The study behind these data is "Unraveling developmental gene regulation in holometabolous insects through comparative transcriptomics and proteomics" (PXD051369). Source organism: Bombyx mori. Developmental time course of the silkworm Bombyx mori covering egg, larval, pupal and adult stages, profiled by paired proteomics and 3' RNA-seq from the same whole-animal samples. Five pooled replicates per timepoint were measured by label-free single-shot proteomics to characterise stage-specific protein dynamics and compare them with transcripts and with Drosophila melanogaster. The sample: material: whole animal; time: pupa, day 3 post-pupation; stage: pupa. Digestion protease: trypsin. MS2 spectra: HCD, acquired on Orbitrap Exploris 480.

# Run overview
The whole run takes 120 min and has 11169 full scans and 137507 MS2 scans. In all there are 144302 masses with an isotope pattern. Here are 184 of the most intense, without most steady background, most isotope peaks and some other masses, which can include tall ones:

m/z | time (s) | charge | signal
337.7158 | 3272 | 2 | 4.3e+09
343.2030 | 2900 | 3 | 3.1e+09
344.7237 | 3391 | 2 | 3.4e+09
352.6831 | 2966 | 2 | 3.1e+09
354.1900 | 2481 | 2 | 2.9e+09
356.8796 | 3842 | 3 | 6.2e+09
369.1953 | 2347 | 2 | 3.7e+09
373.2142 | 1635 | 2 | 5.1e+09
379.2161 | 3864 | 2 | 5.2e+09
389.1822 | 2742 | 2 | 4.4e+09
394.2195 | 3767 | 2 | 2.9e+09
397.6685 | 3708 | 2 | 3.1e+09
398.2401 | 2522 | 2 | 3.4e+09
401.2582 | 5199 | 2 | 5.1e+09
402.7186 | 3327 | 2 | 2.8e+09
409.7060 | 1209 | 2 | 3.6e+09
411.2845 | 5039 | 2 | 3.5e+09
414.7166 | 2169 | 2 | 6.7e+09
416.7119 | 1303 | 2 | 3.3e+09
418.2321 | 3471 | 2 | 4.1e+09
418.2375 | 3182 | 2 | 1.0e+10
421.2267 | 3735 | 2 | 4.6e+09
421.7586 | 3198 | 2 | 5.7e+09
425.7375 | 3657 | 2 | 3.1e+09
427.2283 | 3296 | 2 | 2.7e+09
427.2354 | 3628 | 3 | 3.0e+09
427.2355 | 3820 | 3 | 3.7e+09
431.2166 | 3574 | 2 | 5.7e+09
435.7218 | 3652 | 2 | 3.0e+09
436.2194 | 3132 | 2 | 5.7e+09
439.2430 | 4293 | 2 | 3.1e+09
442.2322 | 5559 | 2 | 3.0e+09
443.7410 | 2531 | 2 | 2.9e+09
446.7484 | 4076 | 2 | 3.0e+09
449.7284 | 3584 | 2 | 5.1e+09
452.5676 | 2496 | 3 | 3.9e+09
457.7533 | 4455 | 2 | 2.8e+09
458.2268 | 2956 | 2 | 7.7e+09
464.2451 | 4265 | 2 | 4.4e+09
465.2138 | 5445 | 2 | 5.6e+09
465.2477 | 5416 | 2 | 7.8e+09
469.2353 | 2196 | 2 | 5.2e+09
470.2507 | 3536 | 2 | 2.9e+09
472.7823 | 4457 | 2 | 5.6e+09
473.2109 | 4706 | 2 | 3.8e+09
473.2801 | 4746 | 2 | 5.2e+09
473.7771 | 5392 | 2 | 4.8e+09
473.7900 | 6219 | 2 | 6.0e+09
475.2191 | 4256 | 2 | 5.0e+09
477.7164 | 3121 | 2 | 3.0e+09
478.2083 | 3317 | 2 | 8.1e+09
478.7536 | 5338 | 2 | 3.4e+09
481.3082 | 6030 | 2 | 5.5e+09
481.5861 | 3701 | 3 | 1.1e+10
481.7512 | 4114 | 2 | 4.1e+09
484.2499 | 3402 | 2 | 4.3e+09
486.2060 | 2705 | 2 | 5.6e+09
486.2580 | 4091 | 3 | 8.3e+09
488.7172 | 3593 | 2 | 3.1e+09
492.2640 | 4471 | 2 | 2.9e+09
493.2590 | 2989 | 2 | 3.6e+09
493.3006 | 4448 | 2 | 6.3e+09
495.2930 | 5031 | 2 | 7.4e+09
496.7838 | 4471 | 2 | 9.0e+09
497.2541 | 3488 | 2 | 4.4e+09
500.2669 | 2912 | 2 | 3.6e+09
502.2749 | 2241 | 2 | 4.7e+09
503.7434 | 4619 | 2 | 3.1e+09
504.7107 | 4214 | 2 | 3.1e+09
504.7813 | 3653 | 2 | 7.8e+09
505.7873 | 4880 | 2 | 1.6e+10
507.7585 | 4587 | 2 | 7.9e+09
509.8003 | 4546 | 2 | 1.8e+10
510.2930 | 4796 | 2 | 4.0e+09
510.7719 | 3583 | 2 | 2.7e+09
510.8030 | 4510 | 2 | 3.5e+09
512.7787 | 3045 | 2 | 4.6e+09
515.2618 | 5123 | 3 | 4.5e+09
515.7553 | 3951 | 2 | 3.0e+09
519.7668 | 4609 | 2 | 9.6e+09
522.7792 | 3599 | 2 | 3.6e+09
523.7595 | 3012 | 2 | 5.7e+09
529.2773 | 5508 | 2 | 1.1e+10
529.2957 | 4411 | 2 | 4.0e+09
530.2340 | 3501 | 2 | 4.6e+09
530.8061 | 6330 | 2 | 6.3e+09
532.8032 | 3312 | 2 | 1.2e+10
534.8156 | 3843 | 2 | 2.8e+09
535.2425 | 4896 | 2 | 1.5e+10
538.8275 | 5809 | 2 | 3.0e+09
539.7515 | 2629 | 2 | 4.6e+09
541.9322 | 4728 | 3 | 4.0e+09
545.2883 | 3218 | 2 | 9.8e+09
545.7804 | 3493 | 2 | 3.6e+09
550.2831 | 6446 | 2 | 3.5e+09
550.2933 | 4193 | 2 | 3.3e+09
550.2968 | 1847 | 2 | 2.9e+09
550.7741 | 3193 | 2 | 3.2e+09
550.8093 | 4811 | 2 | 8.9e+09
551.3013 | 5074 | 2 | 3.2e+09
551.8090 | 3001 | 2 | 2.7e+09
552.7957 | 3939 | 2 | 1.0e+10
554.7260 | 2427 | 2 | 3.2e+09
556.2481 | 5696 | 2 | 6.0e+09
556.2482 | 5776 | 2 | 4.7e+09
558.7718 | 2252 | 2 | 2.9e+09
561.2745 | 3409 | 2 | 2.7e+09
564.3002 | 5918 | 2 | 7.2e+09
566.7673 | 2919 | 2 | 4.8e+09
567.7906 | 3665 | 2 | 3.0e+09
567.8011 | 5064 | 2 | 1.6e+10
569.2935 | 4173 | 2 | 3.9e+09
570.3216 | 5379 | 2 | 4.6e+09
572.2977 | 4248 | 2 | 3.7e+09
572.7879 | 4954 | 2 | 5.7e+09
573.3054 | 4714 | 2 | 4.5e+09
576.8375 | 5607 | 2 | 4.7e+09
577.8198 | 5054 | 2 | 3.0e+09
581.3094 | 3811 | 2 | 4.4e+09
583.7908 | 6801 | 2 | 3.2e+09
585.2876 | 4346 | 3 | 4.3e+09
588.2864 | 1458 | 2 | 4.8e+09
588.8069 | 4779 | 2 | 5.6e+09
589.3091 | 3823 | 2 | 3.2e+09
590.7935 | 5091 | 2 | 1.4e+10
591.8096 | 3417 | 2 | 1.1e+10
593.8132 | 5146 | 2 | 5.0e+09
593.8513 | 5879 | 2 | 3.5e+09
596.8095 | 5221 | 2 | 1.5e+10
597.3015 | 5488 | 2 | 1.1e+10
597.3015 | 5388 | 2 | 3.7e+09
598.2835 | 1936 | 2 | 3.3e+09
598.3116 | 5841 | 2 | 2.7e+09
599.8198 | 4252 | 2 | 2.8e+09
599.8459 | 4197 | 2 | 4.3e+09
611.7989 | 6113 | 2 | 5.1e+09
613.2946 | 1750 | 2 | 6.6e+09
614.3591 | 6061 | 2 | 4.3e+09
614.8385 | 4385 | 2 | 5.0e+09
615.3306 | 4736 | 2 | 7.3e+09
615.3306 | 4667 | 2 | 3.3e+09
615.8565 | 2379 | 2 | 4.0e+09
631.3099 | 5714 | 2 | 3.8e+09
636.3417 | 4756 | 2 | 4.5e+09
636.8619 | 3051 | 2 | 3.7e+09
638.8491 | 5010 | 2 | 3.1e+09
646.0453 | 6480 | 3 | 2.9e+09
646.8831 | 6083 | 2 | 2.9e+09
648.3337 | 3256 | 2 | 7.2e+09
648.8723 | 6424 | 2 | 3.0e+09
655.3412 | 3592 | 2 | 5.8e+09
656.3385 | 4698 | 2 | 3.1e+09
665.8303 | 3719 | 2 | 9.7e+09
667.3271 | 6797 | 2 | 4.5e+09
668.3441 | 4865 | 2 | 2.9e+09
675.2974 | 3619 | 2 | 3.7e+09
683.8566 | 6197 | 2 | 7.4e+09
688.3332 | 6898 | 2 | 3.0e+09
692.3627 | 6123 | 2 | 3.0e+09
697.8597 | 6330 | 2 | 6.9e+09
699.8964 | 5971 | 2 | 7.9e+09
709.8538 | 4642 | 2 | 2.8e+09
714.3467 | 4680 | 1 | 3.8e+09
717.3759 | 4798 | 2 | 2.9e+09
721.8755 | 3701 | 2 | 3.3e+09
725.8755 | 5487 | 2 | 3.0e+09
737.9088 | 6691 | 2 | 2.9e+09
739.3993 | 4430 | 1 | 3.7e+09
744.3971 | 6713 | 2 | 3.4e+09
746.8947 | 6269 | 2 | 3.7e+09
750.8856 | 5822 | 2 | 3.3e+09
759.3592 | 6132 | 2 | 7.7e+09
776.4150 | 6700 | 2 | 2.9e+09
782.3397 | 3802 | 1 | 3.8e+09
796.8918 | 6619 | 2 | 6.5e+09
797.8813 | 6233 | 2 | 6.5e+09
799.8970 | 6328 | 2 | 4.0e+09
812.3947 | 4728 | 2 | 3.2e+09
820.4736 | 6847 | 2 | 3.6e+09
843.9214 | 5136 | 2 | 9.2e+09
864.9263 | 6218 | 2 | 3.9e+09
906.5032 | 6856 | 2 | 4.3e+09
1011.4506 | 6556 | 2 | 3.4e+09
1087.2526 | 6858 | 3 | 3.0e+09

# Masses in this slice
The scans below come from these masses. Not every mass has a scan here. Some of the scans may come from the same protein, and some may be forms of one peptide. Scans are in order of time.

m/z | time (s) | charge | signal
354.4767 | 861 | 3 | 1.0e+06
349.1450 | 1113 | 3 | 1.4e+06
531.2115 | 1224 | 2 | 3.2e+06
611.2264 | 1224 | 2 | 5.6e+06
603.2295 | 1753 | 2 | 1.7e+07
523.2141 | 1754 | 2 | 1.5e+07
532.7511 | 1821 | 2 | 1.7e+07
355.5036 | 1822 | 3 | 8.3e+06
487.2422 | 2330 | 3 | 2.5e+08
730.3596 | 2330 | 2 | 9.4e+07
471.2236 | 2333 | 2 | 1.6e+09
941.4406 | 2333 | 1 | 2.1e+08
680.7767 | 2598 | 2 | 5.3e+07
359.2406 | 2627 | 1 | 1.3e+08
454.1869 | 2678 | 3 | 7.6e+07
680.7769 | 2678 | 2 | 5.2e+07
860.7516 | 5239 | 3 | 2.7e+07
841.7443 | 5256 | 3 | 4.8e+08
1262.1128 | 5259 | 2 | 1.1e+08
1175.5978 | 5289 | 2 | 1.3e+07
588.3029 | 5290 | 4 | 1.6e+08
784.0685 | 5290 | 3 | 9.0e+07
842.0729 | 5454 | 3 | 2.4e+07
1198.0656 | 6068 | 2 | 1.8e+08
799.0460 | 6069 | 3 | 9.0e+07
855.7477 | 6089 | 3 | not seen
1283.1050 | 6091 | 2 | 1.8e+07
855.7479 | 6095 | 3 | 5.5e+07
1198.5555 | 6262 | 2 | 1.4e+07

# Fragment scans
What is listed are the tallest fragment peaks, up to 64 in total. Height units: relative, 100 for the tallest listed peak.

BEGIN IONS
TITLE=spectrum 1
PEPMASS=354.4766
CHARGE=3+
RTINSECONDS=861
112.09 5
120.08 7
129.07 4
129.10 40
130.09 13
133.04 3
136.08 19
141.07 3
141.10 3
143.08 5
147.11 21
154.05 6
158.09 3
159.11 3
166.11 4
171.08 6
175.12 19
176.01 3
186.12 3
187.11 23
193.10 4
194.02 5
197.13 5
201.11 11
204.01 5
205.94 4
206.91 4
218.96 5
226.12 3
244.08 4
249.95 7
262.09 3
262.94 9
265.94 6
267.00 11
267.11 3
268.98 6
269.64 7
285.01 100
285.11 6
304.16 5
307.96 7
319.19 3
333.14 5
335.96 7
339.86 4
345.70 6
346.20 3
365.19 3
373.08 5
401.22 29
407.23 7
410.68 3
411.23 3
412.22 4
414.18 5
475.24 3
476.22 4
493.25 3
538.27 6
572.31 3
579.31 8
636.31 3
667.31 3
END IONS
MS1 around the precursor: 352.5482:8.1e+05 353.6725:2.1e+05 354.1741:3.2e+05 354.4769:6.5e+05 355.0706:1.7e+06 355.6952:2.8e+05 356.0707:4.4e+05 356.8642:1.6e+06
Putative IDs:
* SM(+15.99)C(+57.02)EHPER 99%
Assignments:
175.12	y1+
304.16	y2+
401.22	y3+
201.11	y3++
538.27	y4+
269.64	y4++
667.31	y5+
414.18	y6++
158.09	y1-NH3+
171.08	b2-CH4SO+
333.14	precursor-CH4SO+++
112.09	immonium R-NH3
133.04	immonium C(cam)

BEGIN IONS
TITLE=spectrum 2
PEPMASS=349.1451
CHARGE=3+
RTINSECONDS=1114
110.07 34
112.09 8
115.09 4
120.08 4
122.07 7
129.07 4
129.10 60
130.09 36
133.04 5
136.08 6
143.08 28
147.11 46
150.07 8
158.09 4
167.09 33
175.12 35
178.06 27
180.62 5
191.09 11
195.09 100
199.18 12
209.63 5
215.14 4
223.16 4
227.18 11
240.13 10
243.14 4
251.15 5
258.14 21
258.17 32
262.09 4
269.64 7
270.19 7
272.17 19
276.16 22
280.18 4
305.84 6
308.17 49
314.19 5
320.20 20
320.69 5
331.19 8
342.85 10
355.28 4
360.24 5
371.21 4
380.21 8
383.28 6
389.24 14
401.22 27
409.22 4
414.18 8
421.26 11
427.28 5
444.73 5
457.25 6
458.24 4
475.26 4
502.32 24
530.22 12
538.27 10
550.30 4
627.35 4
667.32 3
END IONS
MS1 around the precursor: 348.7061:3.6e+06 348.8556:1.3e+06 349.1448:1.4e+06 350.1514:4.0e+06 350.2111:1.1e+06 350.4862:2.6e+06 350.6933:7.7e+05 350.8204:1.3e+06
Compared with scan 1, this peptide measures about 15.99 Da lighter. Recurring here: that scan's y1+, y3+, y4+, y4++, y5+ and y6++.
Putative IDs:
* SMC(+57.02)EHPER 85%
Assignments:
175.12	y1+
401.22	y3+
538.27	y4+
269.64	y4++
667.32	y5+
414.18	y6++
158.09	y1-NH3+
191.09	a2+
110.07	immonium H
112.09	immonium R-NH3
133.04	immonium C(cam)

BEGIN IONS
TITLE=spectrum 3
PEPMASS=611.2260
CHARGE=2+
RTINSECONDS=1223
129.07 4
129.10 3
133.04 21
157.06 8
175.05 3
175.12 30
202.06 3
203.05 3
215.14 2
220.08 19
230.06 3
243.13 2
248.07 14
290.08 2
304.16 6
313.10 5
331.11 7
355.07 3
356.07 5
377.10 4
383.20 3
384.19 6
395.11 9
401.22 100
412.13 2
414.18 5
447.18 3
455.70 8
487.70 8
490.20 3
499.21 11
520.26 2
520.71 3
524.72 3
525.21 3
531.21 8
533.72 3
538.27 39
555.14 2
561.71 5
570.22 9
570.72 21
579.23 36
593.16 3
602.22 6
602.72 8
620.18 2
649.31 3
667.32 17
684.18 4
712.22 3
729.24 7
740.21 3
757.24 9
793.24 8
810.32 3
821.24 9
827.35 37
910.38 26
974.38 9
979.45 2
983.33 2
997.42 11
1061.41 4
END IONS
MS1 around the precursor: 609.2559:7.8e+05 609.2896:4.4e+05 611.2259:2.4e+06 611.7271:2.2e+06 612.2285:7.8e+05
Against scan 1, this peptide measures about 160.03 Da heavier. Recurring here: scan 1's y1+, y2+, y3+, y4+, y5+ and y6++.
Putative IDs:
* C(+57.02)SM(+15.99)C(+57.02)EHPER 99%
Assignments:
175.12	y1+
304.16	y2+
401.22	y3+
538.27	y4+
667.32	y5+
827.35	y6+
414.18	y6++
974.38	y7+
487.70	y7++
1061.41	y8+
531.21	y8++
248.07	b2+
395.11	b3+
555.14	b4+
684.18	b5+
821.24	b6+
383.20	y3-H2O+
384.19	y3-NH3+
520.26	y4-H2O+
649.31	y5-H2O+
810.32	y6-NH3+
910.38	y7-CH4SO+
455.70	y7-CH4SO++
997.42	y8-CH4SO+
499.21	y8-CH4SO++
230.06	b2-H2O+
331.11	b3-CH4SO+
377.10	b3-H2O+
620.18	b5-CH4SO+
757.24	b6-CH4SO+
133.04	a1+
220.08	a2+
793.24	a6+
579.23	precursor-CH4SO++
602.22	precursor-H2O++
602.72	precursor-NH3++
290.08	internal C(+57.02)E

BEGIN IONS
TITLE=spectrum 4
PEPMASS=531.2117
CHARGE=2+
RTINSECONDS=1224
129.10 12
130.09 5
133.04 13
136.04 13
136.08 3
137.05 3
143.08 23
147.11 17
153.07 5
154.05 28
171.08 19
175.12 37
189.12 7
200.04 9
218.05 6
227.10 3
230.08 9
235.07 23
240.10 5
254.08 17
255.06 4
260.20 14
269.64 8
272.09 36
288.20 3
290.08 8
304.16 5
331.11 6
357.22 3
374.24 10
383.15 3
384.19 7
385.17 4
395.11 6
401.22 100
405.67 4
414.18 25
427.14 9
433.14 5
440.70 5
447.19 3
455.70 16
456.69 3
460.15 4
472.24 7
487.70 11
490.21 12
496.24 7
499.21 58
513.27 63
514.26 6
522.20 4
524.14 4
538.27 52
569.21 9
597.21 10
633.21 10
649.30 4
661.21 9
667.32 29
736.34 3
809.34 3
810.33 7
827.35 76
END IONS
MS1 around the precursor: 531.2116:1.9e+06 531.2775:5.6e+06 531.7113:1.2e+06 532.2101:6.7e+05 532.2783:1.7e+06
The same neutral mass as scan 1, at another charge, but 6 min later. The peaks in common include scan 1's y1+, y2+, y3+, y4+, y4++, y5+ and y6++.
Putative IDs:
* SM(+15.99)C(+57.02)EHPER 99%
Assignments:
175.12	y1+
304.16	y2+
401.22	y3+
538.27	y4+
269.64	y4++
667.32	y5+
827.35	y6+
414.18	y6++
487.70	y7++
235.07	b2+
395.11	b3+
524.14	b4+
661.21	b5+
331.11	b5++
384.19	y3-NH3+
649.30	y5-H2O+
809.34	y6-H2O+
810.33	y6-NH3+
405.67	y6-NH3++
455.70	y7-CH4SO++
171.08	b2-CH4SO+
460.15	b4-CH4SO+
597.21	b5-CH4SO+
633.21	a5+
499.21	precursor-CH4SO++
522.20	precursor-H2O++
227.10	internal PE
290.08	internal C(+57.02)E
427.14	internal C(+57.02)EH
133.04	immonium C(cam)

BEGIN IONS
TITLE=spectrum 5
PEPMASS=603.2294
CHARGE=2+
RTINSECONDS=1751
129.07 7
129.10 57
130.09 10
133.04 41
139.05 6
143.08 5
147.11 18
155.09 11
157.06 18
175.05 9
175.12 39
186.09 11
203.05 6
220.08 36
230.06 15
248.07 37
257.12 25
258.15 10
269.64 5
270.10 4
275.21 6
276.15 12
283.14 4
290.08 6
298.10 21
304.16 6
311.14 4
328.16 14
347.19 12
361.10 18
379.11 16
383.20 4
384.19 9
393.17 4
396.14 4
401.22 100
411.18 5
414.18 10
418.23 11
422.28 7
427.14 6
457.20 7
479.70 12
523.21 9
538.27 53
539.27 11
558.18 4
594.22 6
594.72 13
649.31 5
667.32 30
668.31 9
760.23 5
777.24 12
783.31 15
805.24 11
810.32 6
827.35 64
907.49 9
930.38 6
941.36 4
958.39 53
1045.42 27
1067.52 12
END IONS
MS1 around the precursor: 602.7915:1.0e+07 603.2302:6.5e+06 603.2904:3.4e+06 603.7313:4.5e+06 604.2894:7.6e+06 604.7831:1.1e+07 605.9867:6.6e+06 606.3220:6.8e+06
Relative to scan 3, the neutral mass is about 15.99 Da lighter. The peaks in common include that scan's b2+, y1+, y2+, y3+, y4+, y5+, y6+ and y6++. Moved by the same mass, divided by the ion's charge: scan 3's b3+ to 379.11, b6+ to 805.24, y7+ to 958.39, y7++ to 479.70, y8+ to 1045.42.
Putative IDs:
* C(+57.02)SMC(+57.02)EHPER 99%
Assignments:
175.12	y1+
304.16	y2+
401.22	y3+
538.27	y4+
269.64	y4++
667.32	y5+
827.35	y6+
414.18	y6++
958.39	y7+
479.70	y7++
1045.42	y8+
523.21	y8++
248.07	b2+
379.11	b3+
805.24	b6+
383.20	y3-H2O+
384.19	y3-NH3+
649.31	y5-H2O+
810.32	y6-NH3+
941.36	y7-NH3+
230.06	b2-H2O+
361.10	b3-H2O+
133.04	a1+
220.08	a2+
777.24	a6+
594.72	precursor-NH3++
290.08	internal C(+57.02)E
427.14	internal C(+57.02)EH
558.18	internal MC(+57.02)EH

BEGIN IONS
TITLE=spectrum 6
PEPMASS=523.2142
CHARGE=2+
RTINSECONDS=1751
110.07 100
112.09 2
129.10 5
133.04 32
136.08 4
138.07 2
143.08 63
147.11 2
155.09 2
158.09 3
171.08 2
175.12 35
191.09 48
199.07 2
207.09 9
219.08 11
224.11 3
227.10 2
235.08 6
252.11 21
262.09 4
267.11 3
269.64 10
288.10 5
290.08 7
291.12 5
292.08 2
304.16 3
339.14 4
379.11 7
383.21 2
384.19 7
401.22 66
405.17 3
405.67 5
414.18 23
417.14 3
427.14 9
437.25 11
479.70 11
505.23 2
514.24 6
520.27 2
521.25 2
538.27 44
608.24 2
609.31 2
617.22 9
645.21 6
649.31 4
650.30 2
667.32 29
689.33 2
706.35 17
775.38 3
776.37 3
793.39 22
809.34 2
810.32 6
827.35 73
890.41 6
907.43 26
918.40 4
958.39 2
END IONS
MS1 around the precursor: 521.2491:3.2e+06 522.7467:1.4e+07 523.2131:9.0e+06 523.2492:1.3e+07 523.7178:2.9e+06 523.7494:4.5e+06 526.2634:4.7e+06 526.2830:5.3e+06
Same neutral mass as scan 2, at another charge, but 11 min later. Shared peaks include that scan's y1+, y3+, y4+, y4++, y5+ and y6++.
Putative IDs:
* SMC(+57.02)EHPER 99%
Assignments:
175.12	y1+
304.16	y2+
401.22	y3+
538.27	y4+
269.64	y4++
667.32	y5+
827.35	y6+
414.18	y6++
958.39	y7+
479.70	y7++
219.08	b2+
379.11	b3+
645.21	b5+
158.09	y1-NH3+
383.21	y3-H2O+
384.19	y3-NH3+
521.25	y4-NH3+
649.31	y5-H2O+
809.34	y6-H2O+
810.32	y6-NH3+
405.17	y6-H2O++
405.67	y6-NH3++
191.09	a2+
617.22	a5+
227.10	internal PE
262.09	internal C(+57.02)E-CO
267.11	internal EH
290.08	internal C(+57.02)E
292.08	internal MC(+57.02)
427.14	internal C(+57.02)EH
110.07	immonium H
112.09	immonium R-NH3
133.04	immonium C(cam)

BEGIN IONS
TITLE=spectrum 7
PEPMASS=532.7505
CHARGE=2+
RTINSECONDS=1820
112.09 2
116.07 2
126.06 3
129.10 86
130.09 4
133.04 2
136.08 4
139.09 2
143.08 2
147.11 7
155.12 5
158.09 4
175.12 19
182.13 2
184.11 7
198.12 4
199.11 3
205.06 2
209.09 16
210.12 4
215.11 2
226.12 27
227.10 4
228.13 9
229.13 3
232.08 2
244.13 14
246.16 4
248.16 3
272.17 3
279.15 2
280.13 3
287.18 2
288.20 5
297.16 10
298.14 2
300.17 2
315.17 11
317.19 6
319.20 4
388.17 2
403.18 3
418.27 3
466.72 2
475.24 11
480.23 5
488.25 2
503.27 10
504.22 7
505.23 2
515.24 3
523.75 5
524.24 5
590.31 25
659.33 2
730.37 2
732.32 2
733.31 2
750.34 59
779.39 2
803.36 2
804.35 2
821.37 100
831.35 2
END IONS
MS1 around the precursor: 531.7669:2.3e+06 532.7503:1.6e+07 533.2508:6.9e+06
Putative IDs:
* DKAC(+57.02)SWAAR 99%
Assignments:
175.12	y1+
246.16	y2+
317.19	y3+
503.27	y4+
590.31	y5+
750.34	y6+
821.37	y7+
475.24	y8++
244.13	b2+
315.17	b3+
158.09	y1-NH3+
229.13	y2-NH3+
300.17	y3-NH3+
732.32	y6-H2O+
733.31	y6-NH3+
803.36	y7-H2O+
804.35	y7-NH3+
466.72	y8-NH3++
226.12	b2-H2O+
297.16	b3-H2O+
298.14	b3-NH3+
523.75	precursor-H2O++
143.08	internal AA
232.08	internal AC(+57.02)
112.09	immonium R-NH3
133.04	immonium C(cam)

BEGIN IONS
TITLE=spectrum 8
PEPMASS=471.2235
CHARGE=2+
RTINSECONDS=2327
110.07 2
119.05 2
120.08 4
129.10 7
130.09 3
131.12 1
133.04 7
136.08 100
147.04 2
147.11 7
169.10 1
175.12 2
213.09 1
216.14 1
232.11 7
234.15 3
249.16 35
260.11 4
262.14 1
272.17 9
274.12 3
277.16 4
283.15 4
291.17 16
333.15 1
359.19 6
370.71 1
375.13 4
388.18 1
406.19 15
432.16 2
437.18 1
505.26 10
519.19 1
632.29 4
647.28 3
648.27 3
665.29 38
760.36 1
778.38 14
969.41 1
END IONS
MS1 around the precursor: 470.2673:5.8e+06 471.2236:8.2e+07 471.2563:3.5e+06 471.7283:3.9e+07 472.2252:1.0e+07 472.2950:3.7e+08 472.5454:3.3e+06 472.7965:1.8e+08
Putative IDs:
* YLC(+57.02)VDGSK 99%
Assignments:
147.11	y1+
234.15	y2+
291.17	y3+
406.19	y4+
505.26	y5+
665.29	y6+
333.15	y6++
778.38	y7+
277.16	b2+
437.18	b3+
129.10	y1-H2O+
130.09	y1-NH3+
216.14	y2-H2O+
388.18	y4-H2O+
647.28	y6-H2O+
648.27	y6-NH3+
760.36	y7-H2O+
249.16	a2+
232.11	internal C(+57.02)V-CO
260.11	internal C(+57.02)V
274.12	internal LC(+57.02)
375.13	internal C(+57.02)VD
432.16	internal C(+57.02)VDG
133.04	immonium C(cam)
136.08	immonium Y

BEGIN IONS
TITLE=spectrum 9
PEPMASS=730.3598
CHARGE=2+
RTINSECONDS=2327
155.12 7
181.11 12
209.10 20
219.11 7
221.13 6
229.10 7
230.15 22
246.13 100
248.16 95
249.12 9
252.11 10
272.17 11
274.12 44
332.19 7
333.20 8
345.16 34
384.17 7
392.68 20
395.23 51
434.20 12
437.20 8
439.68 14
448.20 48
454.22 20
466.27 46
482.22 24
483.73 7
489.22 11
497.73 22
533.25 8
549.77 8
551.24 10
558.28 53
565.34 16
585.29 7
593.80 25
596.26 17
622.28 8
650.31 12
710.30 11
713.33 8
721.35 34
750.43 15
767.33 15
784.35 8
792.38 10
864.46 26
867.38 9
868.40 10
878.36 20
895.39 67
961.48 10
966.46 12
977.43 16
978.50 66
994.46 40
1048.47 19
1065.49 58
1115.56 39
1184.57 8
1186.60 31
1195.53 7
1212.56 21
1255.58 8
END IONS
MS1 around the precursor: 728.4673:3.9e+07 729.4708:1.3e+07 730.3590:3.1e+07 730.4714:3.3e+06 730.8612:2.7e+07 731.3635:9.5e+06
Putative IDs:
* C(+57.02)LAHNNGQVAFTK 99%
Assignments:
248.16	y2+
395.23	y3+
466.27	y4+
565.34	y5+
864.46	y8+
978.50	y9+
1115.56	y10+
558.28	y10++
1186.60	y11+
593.80	y11++
274.12	b2+
345.16	b3+
482.22	b4+
596.26	b5+
710.30	b6+
767.33	b7+
384.17	b7++
895.39	b8+
448.20	b8++
994.46	b9+
497.73	b9++
1065.49	b10+
533.25	b10++
1212.56	b11+
230.15	y2-H2O+
961.48	y9-NH3+
549.77	y10-NH3++
585.29	y11-NH3++
878.36	b8-NH3+
439.68	b8-NH3++
977.43	b9-NH3+
489.22	b9-NH3++
1048.47	b10-NH3+
1195.53	b11-NH3+
246.13	a2+
454.22	a4+
966.46	a9+
1184.57	a11+
181.11	internal AH-CO
209.10	internal AH
219.11	internal AF
221.13	internal FT-CO
249.12	internal FT
252.11	internal HN

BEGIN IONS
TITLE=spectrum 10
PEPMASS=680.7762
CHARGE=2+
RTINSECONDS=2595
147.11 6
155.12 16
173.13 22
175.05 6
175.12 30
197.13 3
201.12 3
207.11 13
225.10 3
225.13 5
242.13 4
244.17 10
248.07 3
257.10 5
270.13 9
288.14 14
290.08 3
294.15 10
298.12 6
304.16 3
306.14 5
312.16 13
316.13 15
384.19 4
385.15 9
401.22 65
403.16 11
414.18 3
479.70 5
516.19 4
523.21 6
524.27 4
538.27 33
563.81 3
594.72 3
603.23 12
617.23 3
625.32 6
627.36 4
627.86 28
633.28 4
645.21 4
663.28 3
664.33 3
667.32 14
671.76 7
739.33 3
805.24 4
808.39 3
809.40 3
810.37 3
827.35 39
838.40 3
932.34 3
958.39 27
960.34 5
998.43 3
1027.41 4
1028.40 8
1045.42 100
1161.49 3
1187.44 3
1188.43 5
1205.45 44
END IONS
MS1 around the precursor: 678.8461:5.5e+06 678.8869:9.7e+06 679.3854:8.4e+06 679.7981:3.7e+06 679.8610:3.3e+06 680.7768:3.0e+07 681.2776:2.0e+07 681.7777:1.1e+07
Against scan 5, the neutral mass is about 155.09 Da heavier. The peaks in common include scan 5's y4+, y5+, y6+, y6++, y7+, y7++, y8+ and y8++. Shifted by that mass: that scan's b2+ to 403.16 (b3+ here), b6+ to 960.34 (b7+ here).
Putative IDs:
* (+42.01)-LC(+57.02)SMC(+57.02)EHPER 75%
Assignments:
175.12	y1+
304.16	y2+
401.22	y3+
538.27	y4+
667.32	y5+
827.35	y6+
414.18	y6++
958.39	y7+
479.70	y7++
1045.42	y8+
523.21	y8++
1205.45	y9+
603.23	y9++
316.13	b2+
403.16	b3+
960.34	b7+
384.19	y3-NH3+
1027.41	y8-H2O+
1028.40	y8-NH3+
1187.44	y9-H2O+
1188.43	y9-NH3+
594.72	y9-NH3++
298.12	b2-H2O+
385.15	b3-H2O+
516.19	b4-H2O+
288.14	a2+
932.34	a7+
248.07	internal C(+57.02)S
290.08	internal C(+57.02)E

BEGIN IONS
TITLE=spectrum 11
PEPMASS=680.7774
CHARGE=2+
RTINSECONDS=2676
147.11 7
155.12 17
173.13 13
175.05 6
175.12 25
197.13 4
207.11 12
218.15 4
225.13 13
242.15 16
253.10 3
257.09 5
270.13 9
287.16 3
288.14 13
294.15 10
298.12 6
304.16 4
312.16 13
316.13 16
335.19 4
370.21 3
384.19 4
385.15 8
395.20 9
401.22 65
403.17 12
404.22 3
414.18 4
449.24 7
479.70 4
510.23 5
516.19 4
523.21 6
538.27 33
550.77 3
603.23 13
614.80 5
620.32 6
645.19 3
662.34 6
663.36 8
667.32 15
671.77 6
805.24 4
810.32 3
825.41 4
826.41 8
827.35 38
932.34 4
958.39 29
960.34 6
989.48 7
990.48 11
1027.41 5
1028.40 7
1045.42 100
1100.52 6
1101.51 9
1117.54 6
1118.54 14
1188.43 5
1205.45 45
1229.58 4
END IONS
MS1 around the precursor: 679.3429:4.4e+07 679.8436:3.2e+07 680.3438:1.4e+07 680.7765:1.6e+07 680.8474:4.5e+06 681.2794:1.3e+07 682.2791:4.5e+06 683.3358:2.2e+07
Against scan 5, the neutral mass is about 155.10 Da heavier. Recurring here: that scan's y4+, y5+, y6+, y6++, y7+, y7++, y8+ and y8++. Moved by the same mass: scan 5's b2+ to 403.17 (b3+ here), b6+ to 960.34 (b7+ here).
Putative IDs:
* (+42.01)-LC(+57.02)SMC(+57.02)EHPER 85%
Assignments:
175.12	y1+
304.16	y2+
401.22	y3+
538.27	y4+
667.32	y5+
827.35	y6+
414.18	y6++
958.39	y7+
479.70	y7++
1045.42	y8+
523.21	y8++
1205.45	y9+
603.23	y9++
316.13	b2+
403.17	b3+
960.34	b7+
384.19	y3-NH3+
810.32	y6-NH3+
1027.41	y8-H2O+
1028.40	y8-NH3+
1188.43	y9-NH3+
298.12	b2-H2O+
385.15	b3-H2O+
516.19	b4-H2O+
288.14	a2+
932.34	a7+
671.77	precursor-H2O++

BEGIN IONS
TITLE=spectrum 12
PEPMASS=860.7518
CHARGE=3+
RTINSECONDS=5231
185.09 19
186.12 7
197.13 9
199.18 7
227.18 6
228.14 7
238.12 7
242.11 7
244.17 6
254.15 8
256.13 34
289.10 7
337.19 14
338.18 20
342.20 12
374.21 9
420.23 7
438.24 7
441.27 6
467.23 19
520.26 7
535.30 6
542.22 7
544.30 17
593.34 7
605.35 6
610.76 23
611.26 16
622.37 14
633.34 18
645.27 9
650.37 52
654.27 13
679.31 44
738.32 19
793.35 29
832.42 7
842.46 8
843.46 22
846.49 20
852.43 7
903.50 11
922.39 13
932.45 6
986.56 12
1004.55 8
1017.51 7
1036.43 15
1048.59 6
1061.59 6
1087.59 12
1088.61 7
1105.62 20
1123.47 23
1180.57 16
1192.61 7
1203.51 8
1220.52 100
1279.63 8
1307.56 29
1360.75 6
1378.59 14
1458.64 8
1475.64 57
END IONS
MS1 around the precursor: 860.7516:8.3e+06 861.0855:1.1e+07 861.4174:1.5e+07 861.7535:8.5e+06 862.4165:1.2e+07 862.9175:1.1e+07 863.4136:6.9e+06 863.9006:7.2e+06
Putative IDs:
* (+57.02)-KFFGLPVGTTPASPSNENPDEYR 60%
* K(+57.02)FFGLPVGTTPASPSNENPDEYR 30%
The fragments leave the site open.
Assignments (first sequence):
338.18	y2+
467.23	y3+
679.31	y5+
793.35	y6+
922.39	y7+
1036.43	y8+
1123.47	y9+
1220.52	y10+
610.76	y10++
1307.56	y11+
654.27	y11++
1378.59	y12+
1475.64	y13+
738.32	y13++
186.12	b1+
650.37	b5+
374.21	b6++
846.49	b7+
903.50	b8+
1004.55	b9+
1105.62	b10+
645.27	y11-H2O++
520.26	b4-NH3+
633.34	b5-NH3+
986.56	b9-H2O+
1087.59	b10-H2O+
544.30	b10-H2O++
622.37	a5+
185.09	internal SP
197.13	internal PV
238.12	internal PAS-H2O
254.15	internal PVG
256.13	internal PAS
542.22	internal PSNEN

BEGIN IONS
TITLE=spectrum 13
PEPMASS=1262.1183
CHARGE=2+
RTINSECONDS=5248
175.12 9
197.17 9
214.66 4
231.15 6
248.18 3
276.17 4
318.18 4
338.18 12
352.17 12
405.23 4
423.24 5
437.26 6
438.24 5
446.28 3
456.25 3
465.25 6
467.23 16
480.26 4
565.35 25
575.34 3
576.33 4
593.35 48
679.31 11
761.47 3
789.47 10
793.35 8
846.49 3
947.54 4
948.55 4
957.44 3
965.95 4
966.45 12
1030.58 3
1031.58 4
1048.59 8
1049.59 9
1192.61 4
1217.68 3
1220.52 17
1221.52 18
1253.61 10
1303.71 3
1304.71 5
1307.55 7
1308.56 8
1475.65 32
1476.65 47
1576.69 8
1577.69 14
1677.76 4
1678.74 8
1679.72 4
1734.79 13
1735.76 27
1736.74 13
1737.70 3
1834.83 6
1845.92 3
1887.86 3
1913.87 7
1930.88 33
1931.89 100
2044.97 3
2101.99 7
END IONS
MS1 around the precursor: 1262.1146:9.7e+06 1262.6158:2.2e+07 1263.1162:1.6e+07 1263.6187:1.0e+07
Putative IDs:
* KFFGLPVGTTPASPSNENPDEYR 99%
Assignments:
175.12	y1+
338.18	y2+
467.23	y3+
679.31	y5+
793.35	y6+
1220.52	y10+
1307.55	y11+
1475.65	y13+
1576.69	y14+
1930.88	y18+
965.95	y18++
276.17	b2+
423.24	b3+
480.26	b4+
593.35	b5+
789.47	b7+
846.49	b8+
947.54	b9+
1048.59	b10+
1303.71	b13+
1913.87	y18-NH3+
957.44	y18-NH3++
405.23	b3-H2O+
575.34	b5-H2O+
1030.58	b10-H2O+
248.18	a2+
565.35	a5+
761.47	a7+
1253.61	precursor-NH3++
318.18	internal FGL
352.17	internal FFG
456.25	internal PVGTT
465.25	internal FFGL
1031.58	b10-H2O+ iso1
1049.59	b10+ iso1
1221.52	y10+ iso1
1304.71	b13+ iso1
1308.56	y11+ iso1
1476.65	y13+ iso1
1577.69	y14+ iso1

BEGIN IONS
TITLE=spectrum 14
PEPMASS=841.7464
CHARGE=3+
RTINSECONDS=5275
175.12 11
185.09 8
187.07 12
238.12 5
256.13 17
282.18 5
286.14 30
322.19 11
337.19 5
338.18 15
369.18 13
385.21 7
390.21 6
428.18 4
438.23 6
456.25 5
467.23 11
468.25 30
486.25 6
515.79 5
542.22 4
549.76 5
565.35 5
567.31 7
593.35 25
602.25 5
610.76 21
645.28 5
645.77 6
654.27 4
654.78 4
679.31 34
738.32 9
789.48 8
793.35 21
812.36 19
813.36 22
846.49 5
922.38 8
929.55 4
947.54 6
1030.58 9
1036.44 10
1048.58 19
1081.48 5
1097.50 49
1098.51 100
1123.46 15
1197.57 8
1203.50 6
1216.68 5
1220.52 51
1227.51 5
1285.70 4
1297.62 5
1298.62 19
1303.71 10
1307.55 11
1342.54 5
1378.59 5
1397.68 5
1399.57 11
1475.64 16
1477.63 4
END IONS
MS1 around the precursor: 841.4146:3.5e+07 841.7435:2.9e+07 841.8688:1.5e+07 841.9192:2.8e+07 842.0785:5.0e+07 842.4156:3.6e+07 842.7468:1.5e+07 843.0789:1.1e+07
The same neutral mass as scan 13, in a different charge state and at about the same time. Shared peaks include that scan's y1+, y2+, y3+, y5+, y6+, y10+, y11+ and y13+.
Putative IDs:
* KFFGLPVGTTPASPSNENPDEYR 99%
Assignments:
175.12	y1+
338.18	y2+
467.23	y3+
679.31	y5+
793.35	y6+
922.38	y7+
1036.44	y8+
1123.46	y9+
1220.52	y10+
610.76	y10++
1307.55	y11+
1378.59	y12+
1475.64	y13+
738.32	y13++
593.35	b5+
789.48	b7+
846.49	b8+
947.54	b9+
1048.58	b10+
1216.68	b12+
1303.71	b13+
1203.50	y10-NH3+
602.25	y10-NH3++
645.28	y11-H2O++
645.77	y11-NH3++
337.19	b6-NH3++
1030.58	b10-H2O+
515.79	b10-H2O++
1285.70	b13-H2O+
565.35	a5+
185.09	internal SP
238.12	internal PAS-H2O
256.13	internal PAS
428.18	internal PSNE
456.25	internal PVGTT
542.22	internal PSNEN

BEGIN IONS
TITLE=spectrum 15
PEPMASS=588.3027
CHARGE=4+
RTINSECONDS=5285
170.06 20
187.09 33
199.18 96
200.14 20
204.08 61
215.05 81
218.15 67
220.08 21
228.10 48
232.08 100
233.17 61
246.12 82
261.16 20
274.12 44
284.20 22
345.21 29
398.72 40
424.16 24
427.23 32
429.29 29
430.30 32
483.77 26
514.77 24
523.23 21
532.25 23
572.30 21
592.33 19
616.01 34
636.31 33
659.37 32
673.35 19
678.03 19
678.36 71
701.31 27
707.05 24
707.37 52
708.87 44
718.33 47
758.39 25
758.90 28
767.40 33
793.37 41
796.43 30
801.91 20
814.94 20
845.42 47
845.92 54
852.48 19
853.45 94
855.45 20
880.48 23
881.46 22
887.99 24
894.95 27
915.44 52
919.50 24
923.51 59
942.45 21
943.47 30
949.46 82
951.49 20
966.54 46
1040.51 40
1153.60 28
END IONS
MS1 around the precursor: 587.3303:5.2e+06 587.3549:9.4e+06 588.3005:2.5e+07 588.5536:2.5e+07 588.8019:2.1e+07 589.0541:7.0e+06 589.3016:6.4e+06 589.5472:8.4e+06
Putative IDs:
* AC(+57.02)SWAARPWQGLIGHNDVLAK 99%
Assignments:
218.15	y2+
430.30	y4+
659.37	y6+
796.43	y7+
398.72	y7++
853.45	y8+
427.23	y8++
966.54	y9+
483.77	y9++
852.48	y15++
887.99	y16++
592.33	y16+++
923.51	y17++
616.01	y17+++
678.03	y18+++
707.05	y19+++
232.08	b2+
200.14	y2-H2O+
204.08	a2+
284.20	internal GLI
424.16	internal GHND

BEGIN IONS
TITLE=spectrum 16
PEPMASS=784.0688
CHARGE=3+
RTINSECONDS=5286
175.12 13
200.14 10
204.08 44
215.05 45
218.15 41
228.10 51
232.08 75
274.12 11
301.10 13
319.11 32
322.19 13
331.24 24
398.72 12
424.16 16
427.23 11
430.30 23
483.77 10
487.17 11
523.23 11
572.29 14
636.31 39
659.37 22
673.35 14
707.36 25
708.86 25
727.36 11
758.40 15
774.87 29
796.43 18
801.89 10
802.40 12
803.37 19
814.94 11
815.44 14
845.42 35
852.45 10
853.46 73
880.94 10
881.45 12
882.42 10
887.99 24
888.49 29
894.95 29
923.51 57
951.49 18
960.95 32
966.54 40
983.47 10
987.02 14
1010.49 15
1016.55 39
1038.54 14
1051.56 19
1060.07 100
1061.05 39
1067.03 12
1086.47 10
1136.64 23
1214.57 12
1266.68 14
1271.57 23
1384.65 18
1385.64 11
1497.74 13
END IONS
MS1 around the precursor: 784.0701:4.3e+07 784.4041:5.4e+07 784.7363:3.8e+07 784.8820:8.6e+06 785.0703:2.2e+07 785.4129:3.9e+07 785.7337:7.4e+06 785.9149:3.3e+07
Same neutral mass as scan 15, in a different charge state and at about the same time. The peaks in common include scan 15's y6+, y7+, y7++, y8+, y8++, y9+, y16++ and y17++.
Putative IDs:
* AC(+57.02)SWAARPWQGLIGHNDVLAK 99%
Assignments:
218.15	y2+
331.24	y3+
430.30	y4+
659.37	y6+
796.43	y7+
398.72	y7++
853.46	y8+
427.23	y8++
966.54	y9+
1136.64	y11+
887.99	y16++
923.51	y17++
1016.55	y18++
1060.07	y19++
232.08	b2+
319.11	b3+
803.37	b7+
1271.57	b11+
1384.65	b12+
1497.74	b13+
960.95	b17++
1010.49	b18++
1067.03	b19++
200.14	y2-H2O+
1051.56	y19-NH3++
301.10	b3-H2O+
204.08	a2+
274.12	internal SW
424.16	internal GHND
888.49	y16++ iso1

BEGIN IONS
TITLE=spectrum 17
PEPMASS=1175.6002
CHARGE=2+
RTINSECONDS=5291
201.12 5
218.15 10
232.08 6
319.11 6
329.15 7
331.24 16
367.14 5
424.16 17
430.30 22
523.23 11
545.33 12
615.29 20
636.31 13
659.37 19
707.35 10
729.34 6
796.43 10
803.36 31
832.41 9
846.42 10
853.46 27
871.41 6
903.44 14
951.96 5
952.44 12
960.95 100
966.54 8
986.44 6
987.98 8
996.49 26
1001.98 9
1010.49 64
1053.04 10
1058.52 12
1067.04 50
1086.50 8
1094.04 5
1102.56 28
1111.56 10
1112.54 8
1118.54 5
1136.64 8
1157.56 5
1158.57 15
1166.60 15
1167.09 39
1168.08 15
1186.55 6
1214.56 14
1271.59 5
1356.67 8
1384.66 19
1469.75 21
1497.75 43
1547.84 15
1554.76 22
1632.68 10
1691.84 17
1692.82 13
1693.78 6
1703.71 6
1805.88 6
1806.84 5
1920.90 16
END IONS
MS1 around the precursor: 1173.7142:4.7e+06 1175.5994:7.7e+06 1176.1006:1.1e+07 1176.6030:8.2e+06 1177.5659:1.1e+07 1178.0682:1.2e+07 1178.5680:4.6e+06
The same neutral mass as scan 16, at another charge and at about the same time. Shared peaks include that scan's y2+, y3+, y4+, y6+, y7+, y8+, y9+ and y11+.
Putative IDs:
* AC(+57.02)SWAARPWQGLIGHNDVLAK 99%
Assignments:
218.15	y2+
331.24	y3+
430.30	y4+
545.33	y5+
659.37	y6+
796.43	y7+
853.46	y8+
966.54	y9+
1136.64	y11+
1547.84	y14+
232.08	b2+
319.11	b3+
803.36	b7+
1086.50	b9+
1214.56	b10+
1384.66	b12+
1497.75	b13+
1554.76	b14+
1691.84	b15+
846.42	b15++
1805.88	b16+
903.44	b16++
1920.90	b17+
960.95	b17++
1010.49	b18++
1067.04	b19++
1102.56	b20++
201.12	y2-NH3+
952.44	b17-NH3++
1001.98	b18-NH3++
1058.52	b19-NH3++
1094.04	b20-NH3++
1356.67	a12+
1469.75	a13+
1166.60	precursor-H2O++
1167.09	precursor-NH3++
329.15	internal NDV
367.14	internal HND
424.16	internal GHND

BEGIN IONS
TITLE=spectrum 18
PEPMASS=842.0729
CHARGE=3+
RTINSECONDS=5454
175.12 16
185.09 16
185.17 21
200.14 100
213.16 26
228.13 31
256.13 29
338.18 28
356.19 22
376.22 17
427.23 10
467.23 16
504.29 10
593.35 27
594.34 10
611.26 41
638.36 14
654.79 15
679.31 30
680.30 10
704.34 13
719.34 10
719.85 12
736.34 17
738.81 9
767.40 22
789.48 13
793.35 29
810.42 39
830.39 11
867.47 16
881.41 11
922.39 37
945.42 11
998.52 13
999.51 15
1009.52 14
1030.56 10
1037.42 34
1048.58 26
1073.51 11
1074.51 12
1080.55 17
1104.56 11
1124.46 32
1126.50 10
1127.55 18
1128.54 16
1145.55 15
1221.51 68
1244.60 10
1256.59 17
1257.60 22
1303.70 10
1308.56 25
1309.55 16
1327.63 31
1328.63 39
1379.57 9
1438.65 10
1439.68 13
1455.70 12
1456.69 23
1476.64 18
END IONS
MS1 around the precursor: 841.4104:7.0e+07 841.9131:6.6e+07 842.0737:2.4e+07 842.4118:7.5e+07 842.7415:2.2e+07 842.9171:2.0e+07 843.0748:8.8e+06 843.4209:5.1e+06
Relative to scan 13, the neutral mass is about 0.97 Da heavier. The peaks in common include that scan's b7+, b10+, b13+, y1+, y2+, y3+, y5+ and y6+. Shifted by that mass: that scan's y10+ to 1221.51, y13+ to 1476.64.
Putative IDs:
* KFFGLPVGTTPASPSN(+0.98)ENPDEYR 99%
Assignments:
175.12	y1+
338.18	y2+
467.23	y3+
679.31	y5+
793.35	y6+
922.39	y7+
1037.42	y8+
1124.46	y9+
1221.51	y10+
611.26	y10++
1379.57	y12+
1476.64	y13+
738.81	y13++
593.35	b5+
789.48	b7+
1048.58	b10+
1303.70	b13+
256.13	internal PAS

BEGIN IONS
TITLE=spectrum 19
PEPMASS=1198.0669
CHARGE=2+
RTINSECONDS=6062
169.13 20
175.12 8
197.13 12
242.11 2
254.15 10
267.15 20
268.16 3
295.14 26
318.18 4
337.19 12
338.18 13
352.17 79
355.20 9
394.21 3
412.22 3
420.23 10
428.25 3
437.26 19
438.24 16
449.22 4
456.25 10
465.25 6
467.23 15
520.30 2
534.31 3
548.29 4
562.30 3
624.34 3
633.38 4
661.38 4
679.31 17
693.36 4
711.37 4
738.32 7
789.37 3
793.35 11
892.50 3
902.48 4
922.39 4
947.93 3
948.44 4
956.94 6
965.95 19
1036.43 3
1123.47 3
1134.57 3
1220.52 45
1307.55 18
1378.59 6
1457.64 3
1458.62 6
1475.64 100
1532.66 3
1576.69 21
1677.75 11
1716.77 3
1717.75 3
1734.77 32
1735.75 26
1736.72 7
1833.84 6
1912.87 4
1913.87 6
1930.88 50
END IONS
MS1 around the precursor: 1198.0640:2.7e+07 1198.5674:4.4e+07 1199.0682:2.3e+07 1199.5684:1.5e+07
Relative to scan 14, this peptide measures about 128.10 Da lighter. Recurring here: scan 14's y7+, y8+, y9+, y10+, y11+, y12+, y13+ and y13++. Shifted by that mass: scan 14's b5+ to 465.25 (b4+ here).
Putative IDs:
* FFGLPVGTTPASPSNENPDEYR 99%
Assignments:
175.12	y1+
338.18	y2+
467.23	y3+
679.31	y5+
793.35	y6+
922.39	y7+
1036.43	y8+
1123.47	y9+
1220.52	y10+
1307.55	y11+
1378.59	y12+
1475.64	y13+
738.32	y13++
1576.69	y14+
1677.75	y15+
1734.77	y16+
1833.84	y17+
1930.88	y18+
965.95	y18++
295.14	b2+
352.17	b3+
465.25	b4+
562.30	b5+
449.22	y3-H2O+
1457.64	y13-H2O+
1458.62	y13-NH3+
1912.87	y18-H2O+
1913.87	y18-NH3+
956.94	y18-H2O++
902.48	b9-H2O+
267.15	a2+
437.26	a4+
534.31	a5+
169.13	internal PV-CO
197.13	internal PV
254.15	internal PVG
318.18	internal FGL
355.20	internal PVGT
456.25	internal PVGTT

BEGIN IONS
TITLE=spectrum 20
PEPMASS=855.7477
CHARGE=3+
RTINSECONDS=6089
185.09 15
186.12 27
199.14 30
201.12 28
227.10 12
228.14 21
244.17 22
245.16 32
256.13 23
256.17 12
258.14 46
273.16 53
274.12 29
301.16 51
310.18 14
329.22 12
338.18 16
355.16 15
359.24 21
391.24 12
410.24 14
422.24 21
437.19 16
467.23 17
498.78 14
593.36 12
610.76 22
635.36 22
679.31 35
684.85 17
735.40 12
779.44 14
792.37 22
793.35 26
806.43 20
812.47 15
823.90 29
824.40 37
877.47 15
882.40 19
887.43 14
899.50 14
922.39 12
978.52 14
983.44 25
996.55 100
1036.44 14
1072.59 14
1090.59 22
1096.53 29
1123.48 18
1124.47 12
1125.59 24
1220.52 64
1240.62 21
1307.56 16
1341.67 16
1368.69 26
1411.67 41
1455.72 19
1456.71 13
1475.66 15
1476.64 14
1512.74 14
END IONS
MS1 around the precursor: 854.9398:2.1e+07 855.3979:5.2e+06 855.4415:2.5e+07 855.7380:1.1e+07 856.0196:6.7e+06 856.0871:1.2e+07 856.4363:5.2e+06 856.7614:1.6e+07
Putative IDs:
* (+42.01)-KFFGLPVGTTPASPSNENPDEYR 50%
* K(+42.01)FFGLPVGTTPASPSNENPDEYR 5%
The fragments leave the site open.
Assignments (first sequence):
338.18	y2+
467.23	y3+
679.31	y5+
793.35	y6+
922.39	y7+
1036.44	y8+
1220.52	y10+
610.76	y10++
1307.56	y11+
1475.66	y13+
635.36	b5+
1090.59	b10+
301.16	b2-NH3+
1072.59	b10-H2O+
256.13	internal PAS
258.14	internal VGT

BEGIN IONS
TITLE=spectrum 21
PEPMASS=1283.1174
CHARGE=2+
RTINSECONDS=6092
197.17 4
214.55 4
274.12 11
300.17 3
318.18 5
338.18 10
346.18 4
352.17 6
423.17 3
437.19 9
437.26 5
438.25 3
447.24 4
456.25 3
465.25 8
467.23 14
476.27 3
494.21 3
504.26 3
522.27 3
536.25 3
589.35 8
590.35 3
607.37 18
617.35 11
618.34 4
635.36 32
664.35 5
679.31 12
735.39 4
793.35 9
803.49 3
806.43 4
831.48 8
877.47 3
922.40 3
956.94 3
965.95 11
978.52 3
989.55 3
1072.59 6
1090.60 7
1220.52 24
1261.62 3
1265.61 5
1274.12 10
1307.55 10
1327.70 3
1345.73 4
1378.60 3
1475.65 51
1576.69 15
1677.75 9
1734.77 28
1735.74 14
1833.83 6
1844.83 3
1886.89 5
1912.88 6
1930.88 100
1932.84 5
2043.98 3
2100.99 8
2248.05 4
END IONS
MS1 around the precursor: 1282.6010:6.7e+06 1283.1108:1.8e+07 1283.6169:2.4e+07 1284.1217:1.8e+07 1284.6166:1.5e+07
Compared with scan 13, the neutral mass is about 42.00 Da heavier. The peaks in common include that scan's y5+, y6+, y10+, y11+, y13+, y14+, y18+ and y18++. Moved by the same mass: scan 13's b5+ to 635.36, b7+ to 831.48, b9+ to 989.55, b10+ to 1090.60, b13+ to 1345.73.
Putative IDs:
* (+42.01)-KFFGLPVGTTPASPSNENPDEYR 90%
Assignments:
338.18	y2+
467.23	y3+
679.31	y5+
793.35	y6+
922.40	y7+
1220.52	y10+
1307.55	y11+
1378.60	y12+
1475.65	y13+
1576.69	y14+
1677.75	y15+
1734.77	y16+
1833.83	y17+
1930.88	y18+
965.95	y18++
2043.98	y19+
2100.99	y20+
2248.05	y21+
318.18	b2+
465.25	b3+
522.27	b4+
635.36	b5+
831.48	b7+
989.55	b9+
1090.60	b10+
1345.73	b13+
1912.88	y18-H2O+
956.94	y18-H2O++
300.17	b2-H2O+
447.24	b3-H2O+
504.26	b4-H2O+
617.35	b5-H2O+
1072.59	b10-H2O+
1327.70	b13-H2O+
664.35	b13-H2O++
437.26	a3+
803.49	a7+
1274.12	precursor-H2O++
352.17	internal FFG
456.25	internal PVGTT

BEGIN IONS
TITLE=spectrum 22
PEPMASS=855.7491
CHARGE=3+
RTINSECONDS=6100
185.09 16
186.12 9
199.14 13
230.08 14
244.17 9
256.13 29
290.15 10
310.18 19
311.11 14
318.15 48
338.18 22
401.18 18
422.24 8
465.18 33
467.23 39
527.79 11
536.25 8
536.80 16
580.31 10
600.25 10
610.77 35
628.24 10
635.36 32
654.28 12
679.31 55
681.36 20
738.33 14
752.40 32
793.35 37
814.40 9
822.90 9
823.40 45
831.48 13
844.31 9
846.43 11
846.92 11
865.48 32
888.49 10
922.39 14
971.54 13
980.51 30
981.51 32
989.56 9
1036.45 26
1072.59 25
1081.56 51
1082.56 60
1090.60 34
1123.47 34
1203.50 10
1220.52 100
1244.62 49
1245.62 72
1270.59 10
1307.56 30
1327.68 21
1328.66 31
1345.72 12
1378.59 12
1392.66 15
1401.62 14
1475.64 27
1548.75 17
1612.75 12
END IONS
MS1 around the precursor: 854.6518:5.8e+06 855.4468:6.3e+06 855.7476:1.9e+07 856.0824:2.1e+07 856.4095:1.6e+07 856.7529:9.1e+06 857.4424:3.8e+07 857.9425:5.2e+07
The same neutral mass as scan 21, in a different charge state and at about the same time. Recurring here: scan 21's y3+, y5+, y6+, y7+, y10+, y11+, y12+ and y13+.
Putative IDs:
* (+42.01)-KFFGLPVGTTPASPSNENPDEYR 70%
Assignments:
338.18	y2+
467.23	y3+
679.31	y5+
793.35	y6+
922.39	y7+
1036.45	y8+
1123.47	y9+
1220.52	y10+
610.77	y10++
1307.56	y11+
654.28	y11++
1378.59	y12+
1475.64	y13+
738.33	y13++
635.36	b5+
831.48	b7+
888.49	b8+
1090.60	b10+
1345.72	b13+
1203.50	y10-NH3+
971.54	b9-H2O+
1072.59	b10-H2O+
536.80	b10-H2O++
185.09	internal SP
256.13	internal PAS

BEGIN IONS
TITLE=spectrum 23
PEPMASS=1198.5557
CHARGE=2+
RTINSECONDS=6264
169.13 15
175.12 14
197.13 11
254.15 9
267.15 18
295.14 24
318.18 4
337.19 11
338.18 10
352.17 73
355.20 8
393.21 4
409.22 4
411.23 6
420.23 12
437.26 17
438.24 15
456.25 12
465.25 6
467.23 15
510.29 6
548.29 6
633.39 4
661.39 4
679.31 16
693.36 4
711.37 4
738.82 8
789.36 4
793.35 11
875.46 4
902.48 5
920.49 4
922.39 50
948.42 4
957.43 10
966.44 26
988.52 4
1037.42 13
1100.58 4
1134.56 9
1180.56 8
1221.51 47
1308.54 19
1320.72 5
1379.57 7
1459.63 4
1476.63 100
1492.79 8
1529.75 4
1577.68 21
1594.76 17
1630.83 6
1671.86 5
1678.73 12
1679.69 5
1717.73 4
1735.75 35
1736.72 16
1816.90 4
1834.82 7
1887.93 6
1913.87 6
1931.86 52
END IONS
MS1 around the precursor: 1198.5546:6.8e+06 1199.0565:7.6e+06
Relative to scan 19, the neutral mass is about 0.98 Da heavier. Recurring here: that scan's b3+, b4+, y1+, y2+, y3+, y5+, y6+ and y7+. Shifted by that mass: scan 19's y8+ to 1037.42, y10+ to 1221.51, y11+ to 1308.54, y12+ to 1379.57, y13+ to 1476.63.
Putative IDs:
* FFGLPVGTTPASPSN(+0.98)ENPDEYR 99%
Assignments:
175.12	y1+
338.18	y2+
467.23	y3+
679.31	y5+
793.35	y6+
922.39	y7+
1037.42	y8+
1221.51	y10+
1308.54	y11+
1379.57	y12+
1476.63	y13+
738.82	y13++
1577.68	y14+
1678.73	y15+
1735.75	y16+
1834.82	y17+
1931.86	y18+
966.44	y18++
295.14	b2+
352.17	b3+
465.25	b4+
920.49	b9+
1717.73	y16-H2O+
1913.87	y18-H2O+
957.43	y18-H2O++
902.48	b9-H2O+
267.15	a2+
437.26	a4+
169.13	internal PV-CO
197.13	internal PV
254.15	internal PVG
318.18	internal FGL
355.20	internal PVGT
456.25	internal PVGTT

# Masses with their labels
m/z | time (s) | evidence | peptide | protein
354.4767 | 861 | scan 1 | SM(+15.99)C(+57.02)EHPER | Transferrin (O97158)
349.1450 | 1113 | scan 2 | SMC(+57.02)EHPER | Transferrin (O97158)
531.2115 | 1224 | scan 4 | SM(+15.99)C(+57.02)EHPER | Transferrin (O97158)
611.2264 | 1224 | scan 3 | C(+57.02)SM(+15.99)C(+57.02)EHPER | Transferrin (O97158)
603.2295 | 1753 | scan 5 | C(+57.02)SMC(+57.02)EHPER | Transferrin (O97158)
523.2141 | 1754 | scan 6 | SMC(+57.02)EHPER | Transferrin (O97158)
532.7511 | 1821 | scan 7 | DKAC(+57.02)SWAAR | Transferrin (O97158)
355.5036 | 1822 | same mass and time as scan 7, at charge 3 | DKAC(+57.02)SWAAR | Transferrin (O97158)
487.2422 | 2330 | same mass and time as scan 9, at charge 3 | C(+57.02)LAHNNGQVAFTK | Transferrin (O97158)
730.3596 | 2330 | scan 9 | C(+57.02)LAHNNGQVAFTK | Transferrin (O97158)
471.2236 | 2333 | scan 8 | YLC(+57.02)VDGSK | Transferrin (O97158)
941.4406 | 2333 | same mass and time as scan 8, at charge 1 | YLC(+57.02)VDGSK | Transferrin (O97158)
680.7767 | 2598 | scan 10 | (+42.01)-LC(+57.02)SMC(+57.02)EHPER (uncertain) | Transferrin (O97158), if the peptide is right
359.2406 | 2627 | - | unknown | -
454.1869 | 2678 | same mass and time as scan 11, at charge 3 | (+42.01)-LC(+57.02)SMC(+57.02)EHPER | Transferrin (O97158)
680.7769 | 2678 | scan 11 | (+42.01)-LC(+57.02)SMC(+57.02)EHPER | Transferrin (O97158)
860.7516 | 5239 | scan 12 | (+57.02)-KFFGLPVGTTPASPSNENPDEYR (site uncertain) | Transferrin (O97158)
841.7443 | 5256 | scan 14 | KFFGLPVGTTPASPSNENPDEYR | Transferrin (O97158)
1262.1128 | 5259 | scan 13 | KFFGLPVGTTPASPSNENPDEYR | Transferrin (O97158)
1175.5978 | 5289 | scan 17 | AC(+57.02)SWAARPWQGLIGHNDVLAK | Transferrin (O97158)
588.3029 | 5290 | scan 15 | AC(+57.02)SWAARPWQGLIGHNDVLAK | Transferrin (O97158)
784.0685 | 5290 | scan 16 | AC(+57.02)SWAARPWQGLIGHNDVLAK | Transferrin (O97158)
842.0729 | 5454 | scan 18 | KFFGLPVGTTPASPSN(+0.98)ENPDEYR | Transferrin (O97158)
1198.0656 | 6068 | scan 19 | FFGLPVGTTPASPSNENPDEYR | Transferrin (O97158)
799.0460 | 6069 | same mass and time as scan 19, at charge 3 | FFGLPVGTTPASPSNENPDEYR | Transferrin (O97158)
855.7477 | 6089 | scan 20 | (+42.01)-KFFGLPVGTTPASPSNENPDEYR (only a guess) | Transferrin (O97158), if the peptide is right
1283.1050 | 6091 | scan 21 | (+42.01)-KFFGLPVGTTPASPSNENPDEYR | Transferrin (O97158)
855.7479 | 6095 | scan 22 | (+42.01)-KFFGLPVGTTPASPSNENPDEYR (uncertain) | Transferrin (O97158), if the peptide is right
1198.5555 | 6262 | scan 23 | FFGLPVGTTPASPSN(+0.98)ENPDEYR | Transferrin (O97158)

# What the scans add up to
- Scans 1, 2, 3, 4, 5, 6, 7, 8, 9, 11, 12, 13, 14, 15, 16, 17, 18, 19, 21 and 23: 9 peptides of Transferrin (692564, O97158). These scans cover residues 203-212, 228-240, 246-276 and 281-303 of its 681 residues. Scans 10, 20 and 22 may belong here too.